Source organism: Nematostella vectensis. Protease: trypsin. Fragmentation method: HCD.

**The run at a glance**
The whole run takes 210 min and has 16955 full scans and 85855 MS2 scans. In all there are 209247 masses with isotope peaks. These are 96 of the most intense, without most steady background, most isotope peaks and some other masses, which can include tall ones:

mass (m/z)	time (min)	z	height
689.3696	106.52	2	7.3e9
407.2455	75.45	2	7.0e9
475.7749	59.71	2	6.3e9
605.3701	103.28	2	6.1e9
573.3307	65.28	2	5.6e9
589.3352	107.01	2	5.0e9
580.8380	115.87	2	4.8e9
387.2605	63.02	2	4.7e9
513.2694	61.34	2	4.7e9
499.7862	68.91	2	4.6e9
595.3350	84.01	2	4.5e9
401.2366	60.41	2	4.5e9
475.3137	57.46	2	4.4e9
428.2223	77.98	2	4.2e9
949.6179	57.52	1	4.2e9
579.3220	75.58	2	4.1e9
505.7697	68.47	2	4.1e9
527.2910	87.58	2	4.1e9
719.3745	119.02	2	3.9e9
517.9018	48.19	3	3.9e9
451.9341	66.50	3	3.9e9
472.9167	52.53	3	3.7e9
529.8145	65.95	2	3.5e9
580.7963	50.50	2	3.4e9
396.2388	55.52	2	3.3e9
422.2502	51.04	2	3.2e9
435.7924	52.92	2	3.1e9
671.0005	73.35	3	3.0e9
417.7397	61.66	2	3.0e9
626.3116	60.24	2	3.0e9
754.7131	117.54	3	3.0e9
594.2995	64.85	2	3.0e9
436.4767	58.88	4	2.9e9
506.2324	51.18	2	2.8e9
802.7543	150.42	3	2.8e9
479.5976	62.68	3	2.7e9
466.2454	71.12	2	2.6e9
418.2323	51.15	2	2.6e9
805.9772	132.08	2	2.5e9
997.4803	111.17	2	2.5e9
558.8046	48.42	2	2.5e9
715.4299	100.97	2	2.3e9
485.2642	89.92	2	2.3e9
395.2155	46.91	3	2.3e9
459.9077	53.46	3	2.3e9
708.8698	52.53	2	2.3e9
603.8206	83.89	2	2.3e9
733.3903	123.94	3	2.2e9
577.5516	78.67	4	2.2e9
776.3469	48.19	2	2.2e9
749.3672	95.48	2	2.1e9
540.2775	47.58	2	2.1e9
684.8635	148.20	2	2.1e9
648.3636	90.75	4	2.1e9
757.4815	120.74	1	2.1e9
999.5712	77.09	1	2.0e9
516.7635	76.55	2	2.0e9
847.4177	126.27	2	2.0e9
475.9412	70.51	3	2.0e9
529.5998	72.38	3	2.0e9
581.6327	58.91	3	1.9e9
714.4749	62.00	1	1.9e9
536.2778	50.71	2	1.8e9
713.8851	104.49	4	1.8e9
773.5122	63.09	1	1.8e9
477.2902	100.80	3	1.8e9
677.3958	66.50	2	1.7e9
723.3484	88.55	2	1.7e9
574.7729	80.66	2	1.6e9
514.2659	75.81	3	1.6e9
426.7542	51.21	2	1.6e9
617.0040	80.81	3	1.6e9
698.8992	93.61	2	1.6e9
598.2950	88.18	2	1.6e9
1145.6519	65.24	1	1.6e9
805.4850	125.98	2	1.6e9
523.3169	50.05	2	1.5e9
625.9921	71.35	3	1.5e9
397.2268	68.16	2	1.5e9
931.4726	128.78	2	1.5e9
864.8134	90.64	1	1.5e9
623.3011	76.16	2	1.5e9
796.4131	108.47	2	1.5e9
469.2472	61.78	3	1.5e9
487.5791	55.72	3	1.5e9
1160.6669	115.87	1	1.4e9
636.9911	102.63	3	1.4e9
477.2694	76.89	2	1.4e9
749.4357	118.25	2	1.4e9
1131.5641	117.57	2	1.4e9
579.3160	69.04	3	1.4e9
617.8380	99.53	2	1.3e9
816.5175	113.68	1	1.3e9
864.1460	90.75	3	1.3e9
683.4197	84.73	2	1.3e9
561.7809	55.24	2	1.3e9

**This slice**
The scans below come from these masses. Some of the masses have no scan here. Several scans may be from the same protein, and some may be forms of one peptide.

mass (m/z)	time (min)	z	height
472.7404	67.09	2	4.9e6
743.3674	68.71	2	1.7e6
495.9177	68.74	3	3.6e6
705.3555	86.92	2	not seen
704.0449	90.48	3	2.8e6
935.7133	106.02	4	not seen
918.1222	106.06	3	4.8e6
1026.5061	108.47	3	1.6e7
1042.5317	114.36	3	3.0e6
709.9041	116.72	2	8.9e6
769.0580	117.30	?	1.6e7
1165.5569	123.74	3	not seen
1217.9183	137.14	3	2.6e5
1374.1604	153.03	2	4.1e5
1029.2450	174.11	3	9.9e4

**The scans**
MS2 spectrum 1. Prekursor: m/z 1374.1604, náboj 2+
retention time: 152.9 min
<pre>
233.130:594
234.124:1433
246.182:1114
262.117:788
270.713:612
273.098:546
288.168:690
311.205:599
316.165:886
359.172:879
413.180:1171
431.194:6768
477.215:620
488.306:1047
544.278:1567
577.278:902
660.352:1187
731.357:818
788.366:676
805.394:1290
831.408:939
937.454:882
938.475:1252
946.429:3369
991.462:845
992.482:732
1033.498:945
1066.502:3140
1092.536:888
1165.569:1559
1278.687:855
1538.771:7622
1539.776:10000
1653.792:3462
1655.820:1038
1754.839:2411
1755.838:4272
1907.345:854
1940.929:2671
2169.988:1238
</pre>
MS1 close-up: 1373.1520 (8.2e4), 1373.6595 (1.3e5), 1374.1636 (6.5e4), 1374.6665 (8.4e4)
Peak assignments:
y2 +VK	246.182
y4 +LE	488.306
y6 +GD	660.352
y8 +NY	937.454
y9 +E	1066.502
y10 +V	1165.569
y13 +PYL	1538.771
y14 +D	1653.792
y15 +T	1754.839
y16 +W	1940.929
b2 +NF	262.117
b3 +P	359.172
b5 +AF	577.278
b7 +DL	805.394
b8 +W	991.462
b4-NH3	413.180
b7-NH3	788.366
a2	234.124
int FPA	316.165
int PAFD	431.194
int PAFDL	544.278
y13 M+1	1539.776
y15 M+1	1755.838
First choice: NFPAFDLWTDPYLVENYGDLEVK isolated at M+2 [99%]

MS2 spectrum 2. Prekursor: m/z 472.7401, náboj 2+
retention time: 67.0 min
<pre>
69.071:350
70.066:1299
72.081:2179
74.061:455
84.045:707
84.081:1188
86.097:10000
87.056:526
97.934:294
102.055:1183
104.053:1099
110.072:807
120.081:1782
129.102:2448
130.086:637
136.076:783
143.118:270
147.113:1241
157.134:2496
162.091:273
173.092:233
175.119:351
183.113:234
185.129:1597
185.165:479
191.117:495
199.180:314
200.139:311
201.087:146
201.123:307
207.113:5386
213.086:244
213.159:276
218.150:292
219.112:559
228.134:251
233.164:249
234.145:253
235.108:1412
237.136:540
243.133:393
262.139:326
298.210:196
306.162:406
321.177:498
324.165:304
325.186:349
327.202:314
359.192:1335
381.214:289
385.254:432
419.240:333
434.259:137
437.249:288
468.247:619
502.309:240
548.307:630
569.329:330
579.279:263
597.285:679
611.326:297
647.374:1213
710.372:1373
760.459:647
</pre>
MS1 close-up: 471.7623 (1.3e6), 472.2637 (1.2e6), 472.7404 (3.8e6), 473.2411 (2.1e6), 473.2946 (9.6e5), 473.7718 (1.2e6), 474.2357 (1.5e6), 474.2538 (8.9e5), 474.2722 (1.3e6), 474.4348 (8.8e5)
Peak assignments:
y1 +K	147.113
y2 +A	218.150
y3 +Y	381.214
y4 +S	468.247
y5 +E	597.285
y6 +L	710.372
b2 +SF	235.108
y1-H2O	129.102
y1-NH3	130.086
y2-H2O	200.139
y2-NH3	201.123
y5-H2O	579.279
a2	207.113
int LE	243.133
immonium E-H2O	84.045
immonium K-NH3	84.081
immonium L/I	86.097
immonium E	102.055
immonium F	120.081
immonium Y	136.076
First choice: SFLESYAK [99%]

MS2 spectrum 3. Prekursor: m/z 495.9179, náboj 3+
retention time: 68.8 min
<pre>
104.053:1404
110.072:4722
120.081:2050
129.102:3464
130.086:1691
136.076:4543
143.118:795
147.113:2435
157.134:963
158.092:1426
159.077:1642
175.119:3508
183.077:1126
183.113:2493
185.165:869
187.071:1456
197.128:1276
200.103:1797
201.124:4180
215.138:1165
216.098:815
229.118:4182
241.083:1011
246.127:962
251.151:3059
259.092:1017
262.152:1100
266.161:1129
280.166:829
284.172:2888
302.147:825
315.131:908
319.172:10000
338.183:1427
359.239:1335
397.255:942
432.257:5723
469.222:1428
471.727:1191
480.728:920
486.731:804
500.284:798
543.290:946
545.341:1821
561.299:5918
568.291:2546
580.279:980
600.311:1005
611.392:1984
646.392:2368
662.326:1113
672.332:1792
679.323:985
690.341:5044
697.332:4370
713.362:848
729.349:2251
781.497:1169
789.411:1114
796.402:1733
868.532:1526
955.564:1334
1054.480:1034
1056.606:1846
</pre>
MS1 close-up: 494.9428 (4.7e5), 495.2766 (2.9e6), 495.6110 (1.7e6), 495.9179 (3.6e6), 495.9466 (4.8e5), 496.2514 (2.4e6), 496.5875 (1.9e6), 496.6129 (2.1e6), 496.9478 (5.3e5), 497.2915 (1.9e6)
Peak assignments:
y1 +R	175.119
y2 +S	262.152
y3 +G	319.172
y4 +L	432.257
y5 +E	561.299
y6 +E	690.341
y7 +V	789.411
b2 +LH	251.151
b3 +S	338.183
b4 +M	469.222
b5 +V	568.291
b6 +E	697.332
b7 +V	796.402
b9 +EE	1054.480
y1-NH3	158.092
y3-NH3	302.147
y5-H2O	543.290
y6-H2O	672.332
b6-H2O	679.323
int VE-CO	201.124
int VE	229.118
int EE-H2O	241.083
int EE	259.092
immonium M	104.053
immonium H	110.072
First choice: LHSMVEVEELGSR [99%]

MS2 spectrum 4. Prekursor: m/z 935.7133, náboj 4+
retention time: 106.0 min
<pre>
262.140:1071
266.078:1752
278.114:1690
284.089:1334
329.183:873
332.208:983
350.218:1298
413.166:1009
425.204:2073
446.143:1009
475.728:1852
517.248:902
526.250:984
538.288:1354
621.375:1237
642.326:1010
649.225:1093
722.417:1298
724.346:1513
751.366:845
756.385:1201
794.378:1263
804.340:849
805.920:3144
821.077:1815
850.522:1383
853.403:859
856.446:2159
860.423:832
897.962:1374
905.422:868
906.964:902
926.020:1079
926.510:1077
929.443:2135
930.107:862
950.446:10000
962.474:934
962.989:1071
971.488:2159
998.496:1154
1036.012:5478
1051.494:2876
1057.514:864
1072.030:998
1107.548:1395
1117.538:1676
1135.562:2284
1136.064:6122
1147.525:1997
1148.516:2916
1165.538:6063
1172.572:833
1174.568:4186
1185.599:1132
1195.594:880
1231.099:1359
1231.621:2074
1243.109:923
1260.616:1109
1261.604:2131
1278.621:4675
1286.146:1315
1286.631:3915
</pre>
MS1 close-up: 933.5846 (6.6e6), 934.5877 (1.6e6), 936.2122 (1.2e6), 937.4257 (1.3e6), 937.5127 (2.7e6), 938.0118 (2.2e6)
Peak assignments:
y2 +DK	262.140
y3 +Y	425.204
y4 +I	538.288
y6 +GE	724.346
y7 +E	853.403
y8 +P	950.446
y8++	475.728
y9 +T	1051.494
y9++	526.250
y10 +N	1165.538
y11 +L	1278.621
b3 +HLV	350.218
b6 +TGL	621.375
b7 +T	722.417
b8 +K	850.522
b13++	756.385
b14++ +V	805.920
b15++ +T	856.446
b16++ +T	906.964
b17++ +E	971.488
b18++ +E	1036.012
b19++ +Y	1117.538
b20++ +N	1174.568
b21++ +I	1231.099
b21+++	821.077
y9-H2O++	517.248
y10-H2O	1147.525
y10-NH3	1148.516
y11-H2O	1260.616
y11-NH3	1261.604
b3-H2O	332.208
b16-H2O++	897.962
b17-H2O++	962.474
b17-NH3++	962.989
int YN	278.114
int QVT	329.183
int PEGE	413.166
First choice: HLVTGLTKPEFC[+57.0215]QVTTEEYNILNTPEGEIYDK isolated at M+1 [99%]

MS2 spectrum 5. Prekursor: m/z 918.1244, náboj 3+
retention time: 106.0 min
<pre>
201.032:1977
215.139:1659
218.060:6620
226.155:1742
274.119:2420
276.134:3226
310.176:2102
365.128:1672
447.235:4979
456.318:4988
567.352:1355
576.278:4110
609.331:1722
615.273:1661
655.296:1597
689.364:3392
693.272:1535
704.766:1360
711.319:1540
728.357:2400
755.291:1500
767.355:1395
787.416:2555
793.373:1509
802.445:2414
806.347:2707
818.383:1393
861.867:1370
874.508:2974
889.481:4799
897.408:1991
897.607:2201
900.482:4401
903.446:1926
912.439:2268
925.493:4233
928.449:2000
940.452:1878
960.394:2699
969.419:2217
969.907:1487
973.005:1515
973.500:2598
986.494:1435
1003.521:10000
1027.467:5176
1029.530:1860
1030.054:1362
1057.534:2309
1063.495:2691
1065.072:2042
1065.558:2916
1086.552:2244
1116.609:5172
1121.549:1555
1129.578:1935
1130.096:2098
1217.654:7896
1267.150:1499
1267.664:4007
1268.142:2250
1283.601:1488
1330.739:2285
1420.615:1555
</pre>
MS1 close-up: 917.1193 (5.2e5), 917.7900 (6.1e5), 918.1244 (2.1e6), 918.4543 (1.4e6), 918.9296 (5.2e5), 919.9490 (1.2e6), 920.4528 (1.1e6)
Peak assignments:
y2 +YK	310.176
y3 +H	447.235
y4 +E	576.278
y5 +I	689.364
y6 +L	802.445
y7 +S	889.481
y8 +N	1003.521
y9 +L	1116.609
y10 +T	1217.654
y10++	609.331
y11 +L	1330.739
y17++	973.005
y19++ +AL	1065.072
y20++ +E	1129.578
y22++ +FQ	1267.150
b2 +GC[+57.0215]	218.060
b3 +F	365.128
b6 +QEA	693.272
b7 +L	806.347
b9 +KE	1063.495
b13	1420.615
b14++ +L	767.355
y8-NH3	986.494
int LT	215.139
int FQ	276.134
y17++ M+1	973.500
First choice: GC[+57.0215]FQEALKEGDGQLTLNSLIEHYK isolated at M+2 [99%]

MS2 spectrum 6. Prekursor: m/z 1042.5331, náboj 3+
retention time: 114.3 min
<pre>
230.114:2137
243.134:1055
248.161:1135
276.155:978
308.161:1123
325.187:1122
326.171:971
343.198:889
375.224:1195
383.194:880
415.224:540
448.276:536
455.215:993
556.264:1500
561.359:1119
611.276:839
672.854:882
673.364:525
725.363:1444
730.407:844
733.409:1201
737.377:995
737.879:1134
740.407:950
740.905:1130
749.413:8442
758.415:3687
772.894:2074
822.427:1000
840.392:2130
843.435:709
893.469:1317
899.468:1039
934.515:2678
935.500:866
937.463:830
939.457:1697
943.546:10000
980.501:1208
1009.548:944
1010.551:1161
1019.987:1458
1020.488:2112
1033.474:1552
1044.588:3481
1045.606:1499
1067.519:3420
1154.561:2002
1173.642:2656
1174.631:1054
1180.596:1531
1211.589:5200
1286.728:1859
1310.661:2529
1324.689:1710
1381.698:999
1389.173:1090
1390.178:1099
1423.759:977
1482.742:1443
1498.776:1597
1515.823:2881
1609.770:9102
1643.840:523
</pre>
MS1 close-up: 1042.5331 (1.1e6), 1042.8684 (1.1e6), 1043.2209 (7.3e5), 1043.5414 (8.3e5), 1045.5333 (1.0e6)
Peak assignments:
y2 +EK	276.155
y3 +V	375.224
y6 +NQL	730.407
y7 +Y	893.469
y8 +S	980.501
y10 +SS	1154.561
y11 +G	1211.589
y12 +V	1310.661
y13 +A	1381.698
y14 +T	1482.742
b8	934.515
b12++	672.854
b13++ +E	737.377
b14++ +A	772.894
b15 +V	1643.840
b15++	822.427
b17-H2O++	899.468
int AVTA	343.198
int PQNAEA	611.276
b13++ M+1	737.879
First choice: LLHGWLVDPQNAEAVTAVGSSSYNQLVEK [99%]

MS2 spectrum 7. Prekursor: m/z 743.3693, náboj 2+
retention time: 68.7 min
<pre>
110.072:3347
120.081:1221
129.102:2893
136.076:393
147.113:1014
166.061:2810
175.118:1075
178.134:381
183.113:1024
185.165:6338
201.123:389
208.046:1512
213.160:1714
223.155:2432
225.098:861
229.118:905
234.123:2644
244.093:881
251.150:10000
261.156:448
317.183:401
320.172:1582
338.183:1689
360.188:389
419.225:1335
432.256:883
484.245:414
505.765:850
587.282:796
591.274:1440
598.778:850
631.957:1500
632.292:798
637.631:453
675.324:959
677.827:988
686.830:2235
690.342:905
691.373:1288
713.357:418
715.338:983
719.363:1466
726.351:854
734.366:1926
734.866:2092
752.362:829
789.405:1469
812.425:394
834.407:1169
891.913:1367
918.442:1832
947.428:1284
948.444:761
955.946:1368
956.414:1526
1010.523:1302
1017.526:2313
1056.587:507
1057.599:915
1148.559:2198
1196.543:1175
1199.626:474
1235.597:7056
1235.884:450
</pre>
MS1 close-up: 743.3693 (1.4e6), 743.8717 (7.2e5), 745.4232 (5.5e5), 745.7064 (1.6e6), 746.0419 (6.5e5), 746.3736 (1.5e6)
The same neutral mass as scan 3, in a different charge state and at about the same time. Recurring here: scan 3's b2, b3, y1, y4, y6 and y7.
Peak assignments:
y1 +R	175.118
y4 +LGS	432.256
y6 +EE	690.342
y7 +V	789.405
y8 +E	918.442
y9 +V	1017.526
y10 +M	1148.559
y11 +S	1235.597
y12++ +H	686.830
b2 +LH	251.150
b3 +S	338.183
y12-H2O++	677.827
b3-H2O	320.172
a2	223.155
parent-H2O++	734.366
parent-NH3++	734.866
int VE-CO	201.123
int HS	225.098
int VE	229.118
immonium H	110.072
First choice: LHSMVEVEELGSR [99%]

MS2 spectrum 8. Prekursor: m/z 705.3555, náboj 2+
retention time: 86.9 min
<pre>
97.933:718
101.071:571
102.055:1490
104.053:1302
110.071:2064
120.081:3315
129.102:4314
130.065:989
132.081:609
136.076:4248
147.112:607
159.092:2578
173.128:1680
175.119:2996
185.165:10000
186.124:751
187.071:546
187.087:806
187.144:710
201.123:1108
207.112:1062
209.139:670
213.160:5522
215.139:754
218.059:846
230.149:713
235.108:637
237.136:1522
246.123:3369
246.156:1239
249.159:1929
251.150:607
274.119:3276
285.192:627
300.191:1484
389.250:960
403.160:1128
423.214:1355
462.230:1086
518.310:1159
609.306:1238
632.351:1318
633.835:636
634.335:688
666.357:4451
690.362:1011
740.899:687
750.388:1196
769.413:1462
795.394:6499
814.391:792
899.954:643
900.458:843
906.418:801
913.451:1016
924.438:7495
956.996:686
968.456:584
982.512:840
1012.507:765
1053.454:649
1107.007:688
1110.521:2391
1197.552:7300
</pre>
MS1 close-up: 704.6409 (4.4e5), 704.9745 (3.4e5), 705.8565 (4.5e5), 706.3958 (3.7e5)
Peak assignments:
y1 +R	175.119
y3 +TI	389.250
y6 +GGY	666.357
y7 +E	795.394
y8 +E	924.438
y9 +W	1110.521
y10 +S	1197.552
b2 +LV	213.160
b3 +S	300.191
a2	185.165
int EG	187.071
int TI-CO	187.144
int TI	215.139
int SW-CO	246.123
int SW	274.119
int SWE	403.160
immonium E	102.055
immonium Y	136.076
immonium W	159.092
First choice: LVSWEEGGYTIR [99%]

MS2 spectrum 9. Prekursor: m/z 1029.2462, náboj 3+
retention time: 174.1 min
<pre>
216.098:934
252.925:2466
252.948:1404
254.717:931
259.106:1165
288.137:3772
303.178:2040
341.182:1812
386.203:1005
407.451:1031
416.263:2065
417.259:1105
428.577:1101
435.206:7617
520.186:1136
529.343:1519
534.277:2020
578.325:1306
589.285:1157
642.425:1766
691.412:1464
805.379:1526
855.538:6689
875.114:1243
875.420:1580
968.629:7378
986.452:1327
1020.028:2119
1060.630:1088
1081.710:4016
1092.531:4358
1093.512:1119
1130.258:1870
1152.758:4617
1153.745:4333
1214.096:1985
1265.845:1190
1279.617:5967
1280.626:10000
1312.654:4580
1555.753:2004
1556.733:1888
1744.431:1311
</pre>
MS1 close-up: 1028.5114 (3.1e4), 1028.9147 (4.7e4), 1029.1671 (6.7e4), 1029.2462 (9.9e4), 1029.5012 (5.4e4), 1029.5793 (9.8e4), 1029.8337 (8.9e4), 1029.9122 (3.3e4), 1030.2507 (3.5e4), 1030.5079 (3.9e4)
Peak assignments:
y2 +QR	303.178
y3 +L	416.263
y4 +L	529.343
y5 +L	642.425
y7 +NV	855.538
y8 +I	968.629
y9 +I	1081.710
y10 +A	1152.758
y11 +L	1265.845
b4	386.203
b6-H2O	578.325
b7-H2O	691.412
First choice: GLNTPIITQNENGPC[+57.0215]PLLAIINVLLLQR isolated at M+1 [80%]; alternatively GLNTPIITQNEN[+0.9840]GPC[+57.0215]PLLAIINVLLLQR [10%]
The extra dalton could be deamidation or an isotope peak.

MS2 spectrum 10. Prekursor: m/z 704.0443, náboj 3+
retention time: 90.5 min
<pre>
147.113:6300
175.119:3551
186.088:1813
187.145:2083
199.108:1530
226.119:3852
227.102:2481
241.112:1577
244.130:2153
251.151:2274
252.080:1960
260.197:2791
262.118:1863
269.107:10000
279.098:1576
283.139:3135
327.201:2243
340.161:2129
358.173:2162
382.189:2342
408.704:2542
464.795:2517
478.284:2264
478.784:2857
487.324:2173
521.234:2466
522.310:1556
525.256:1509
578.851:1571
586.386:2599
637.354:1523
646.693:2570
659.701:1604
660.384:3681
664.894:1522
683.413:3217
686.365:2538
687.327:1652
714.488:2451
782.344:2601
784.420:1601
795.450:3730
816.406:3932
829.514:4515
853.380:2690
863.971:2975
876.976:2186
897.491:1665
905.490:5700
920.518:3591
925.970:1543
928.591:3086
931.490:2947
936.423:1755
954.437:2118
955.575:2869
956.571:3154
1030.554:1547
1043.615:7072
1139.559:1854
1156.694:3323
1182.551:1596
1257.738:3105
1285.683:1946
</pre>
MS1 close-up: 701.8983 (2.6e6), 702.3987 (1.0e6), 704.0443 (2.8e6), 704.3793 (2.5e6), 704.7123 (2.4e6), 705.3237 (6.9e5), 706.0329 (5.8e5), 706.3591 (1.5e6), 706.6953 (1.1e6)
Peak assignments:
y1 +K	147.113
y2 +I	260.197
y3++ +L	187.145
y4 +N	487.324
y5 +V	586.386
y6 +K	714.488
y7 +D	829.514
y8 +V	928.591
y8++	464.795
y9 +D	1043.615
y9++	522.310
y10 +L	1156.694
y10++	578.851
y11 +T	1257.738
y12++ +A	664.894
y15++ +GGF	795.450
y16++ +Y	876.976
y17++ +G	905.490
y18+++ +K	646.693
b4	358.173
b5 +Y	521.234
b8 +GGF	782.344
b9 +A	853.380
b10 +T	954.437
b12 +LD	1182.551
b18++	925.970
b3-H2O	283.139
b4-H2O	340.161
b10-H2O	936.423
b11-H2O++	525.256
int DK	244.130
int GGF	262.118
int VNL	327.201
First choice: GDKGYGGFATLDVDKVNLIK [99%]

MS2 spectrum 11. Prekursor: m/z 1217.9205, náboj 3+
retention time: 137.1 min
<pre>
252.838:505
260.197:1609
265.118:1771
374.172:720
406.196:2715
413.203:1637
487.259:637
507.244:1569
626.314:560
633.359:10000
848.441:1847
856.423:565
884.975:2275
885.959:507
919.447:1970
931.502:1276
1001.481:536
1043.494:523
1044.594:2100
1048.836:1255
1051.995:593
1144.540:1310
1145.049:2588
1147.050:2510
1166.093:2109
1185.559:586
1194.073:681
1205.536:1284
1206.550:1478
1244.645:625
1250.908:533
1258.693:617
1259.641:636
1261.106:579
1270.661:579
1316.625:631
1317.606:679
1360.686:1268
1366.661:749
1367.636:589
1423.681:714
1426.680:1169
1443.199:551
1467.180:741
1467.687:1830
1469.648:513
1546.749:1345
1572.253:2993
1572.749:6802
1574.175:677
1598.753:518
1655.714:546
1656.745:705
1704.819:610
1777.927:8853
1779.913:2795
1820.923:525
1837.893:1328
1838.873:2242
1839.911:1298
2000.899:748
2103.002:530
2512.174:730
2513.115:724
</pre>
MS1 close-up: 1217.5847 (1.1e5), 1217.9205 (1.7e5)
Peak assignments:
y2 +LK	260.197
y5 +PFE	633.359
y14	1546.749
y17 +PGH	1837.893
y20++ +WTY	1144.540
y21++ +V	1194.073
y23++ +NM	1316.625
y25++ +DV	1423.681
y26++ +S	1467.180
y28++ +PL	1572.253
b3 +LEY	406.196
b4 +T	507.244
b8	919.447
y21-NH3++	1185.559
b18-H2O++	1043.494
int PFE	374.172
int PLSD	413.203
int PLSDVN	626.314
y20++ M+1	1145.049
y26++ M+1	1467.687
y28++ M+1	1572.749
First choice: LEYTPLSDVNMVWTYPGHGPQTMGNLDPFELK isolated at M+2 [90%]

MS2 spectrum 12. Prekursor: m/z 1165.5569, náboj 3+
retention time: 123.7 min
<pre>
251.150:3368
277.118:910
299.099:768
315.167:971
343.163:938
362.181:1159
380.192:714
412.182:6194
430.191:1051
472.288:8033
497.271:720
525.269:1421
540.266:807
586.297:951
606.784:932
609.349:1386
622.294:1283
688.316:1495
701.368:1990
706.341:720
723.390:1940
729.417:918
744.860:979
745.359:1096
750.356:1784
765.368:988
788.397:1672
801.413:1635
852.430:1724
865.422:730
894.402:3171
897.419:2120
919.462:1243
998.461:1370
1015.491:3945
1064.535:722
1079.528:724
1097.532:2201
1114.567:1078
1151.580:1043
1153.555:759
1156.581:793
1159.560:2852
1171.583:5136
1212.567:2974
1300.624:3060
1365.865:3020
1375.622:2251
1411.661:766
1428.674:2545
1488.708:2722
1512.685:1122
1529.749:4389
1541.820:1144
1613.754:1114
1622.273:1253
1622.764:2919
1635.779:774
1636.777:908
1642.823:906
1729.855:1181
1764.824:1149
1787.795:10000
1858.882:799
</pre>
Peak assignments:
y4	472.288
y5 +H	609.349
y6 +N	723.390
y7 +E	852.430
y8 +Y	1015.491
y9 +V	1114.567
y10 +G	1171.583
y10++	586.297
y11 +E	1300.624
y12 +Q	1428.674
y13 +T	1529.749
y13++	765.368
y14 +L	1642.823
y15 +S	1729.855
y15++	865.422
y16 +E	1858.882
y27++	1622.273
b2 +HI	251.150
b3 +E	380.192
b5 +NQ	622.294
b6 +Q	750.356
b7 +F	897.419
b8 +T	998.461
b9 +V	1097.532
b10 +D	1212.567
b10++	606.784
b11 +Y	1375.622
b11++	688.316
b12 +L	1488.708
b12++	744.860
b13 +F	1635.779
b14 +E	1764.824
y10-H2O	1153.555
y12-NH3	1411.661
y12-NH3++	706.341
y13-NH3	1512.685
y27-NH3++	1613.754
b3-H2O	362.181
b9-H2O	1079.528
b9-H2O++	540.266
parent-NH3+++	1159.560
int FE	277.118
b12++ M+1	745.359
y27++ M+1	1622.764
b13 M+1	1636.777
First choice: HIENQQFTVDYLFESLTQEGVYENHPSIR isolated at M+1 [99%]

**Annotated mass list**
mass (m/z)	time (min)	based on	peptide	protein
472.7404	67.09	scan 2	SFLESYAK	JmjC domain-containing protein (A7SFI3)
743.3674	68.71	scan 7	LHSMVEVEELGSR	long-chain-fatty-acid--CoA ligase (A7T2D4)
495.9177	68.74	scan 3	LHSMVEVEELGSR	long-chain-fatty-acid--CoA ligase (A7T2D4)
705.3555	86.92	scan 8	LVSWEEGGYTIR	long-chain-fatty-acid--CoA ligase (A7T2D4)
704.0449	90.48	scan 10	GDKGYGGFATLDVDKVNLIK	JmjC domain-containing protein (A7SFI3)
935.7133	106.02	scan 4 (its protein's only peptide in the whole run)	HLVTGLTKPEFC[+57.0215]QVTTEEYNILNTPEGEIYDK isolated at M+1	Stalled ribosome sensor GCN1-like N-terminal domain-containing protein (A7SAH2) (rests on one peptide)
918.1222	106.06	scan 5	GC[+57.0215]FQEALKEGDGQLTLNSLIEHYK isolated at M+2	JmjC domain-containing protein (A7SFI3)
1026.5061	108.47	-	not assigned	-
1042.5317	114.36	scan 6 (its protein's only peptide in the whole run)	LLHGWLVDPQNAEAVTAVGSSSYNQLVEK	Ubiquitin carboxyl-terminal hydrolase (A7SSZ3) (rests on one peptide)
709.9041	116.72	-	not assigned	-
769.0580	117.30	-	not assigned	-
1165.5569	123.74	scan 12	HIENQQFTVDYLFESLTQEGVYENHPSIR isolated at M+1	JmjC domain-containing protein (A7SFI3)
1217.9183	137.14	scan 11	LEYTPLSDVNMVWTYPGHGPQTMGNLDPFELK isolated at M+2	JmjC domain-containing protein (A7SFI3)
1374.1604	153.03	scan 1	NFPAFDLWTDPYLVENYGDLEVK isolated at M+2	JmjC domain-containing protein (A7SFI3)
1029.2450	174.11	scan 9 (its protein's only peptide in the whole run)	GLNTPIITQNENGPC[+57.0215]PLLAIINVLLLQR isolated at M+1 (uncertain)	Ubiquitin carboxyl-terminal hydrolase (A7SSZ3) (rests on one peptide)

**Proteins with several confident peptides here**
- Scans 1, 2, 5, 10, 11 and 12: 6 peptides of JmjC domain-containing protein (NEMVEDRAFT_v1g244906, A7SFI3). These scans cover residues 73-95, 119-126, 208-227, 287-318, 327-355 and 416-439 of its 526 residues.
- Scans 3, 7 and 8: 2 peptides of long-chain-fatty-acid--CoA ligase (NEMVEDRAFT_v1g195566, A7T2D4). These scans cover residues 242-254 and 497-508 of its 708 residues.
- Scans 6 and 9: 2 peptides of Ubiquitin carboxyl-terminal hydrolase (NEMVEDRAFT_v1g130466, A7SSZ3). These scans cover residues 13-40 and 126-154 of its 309 residues.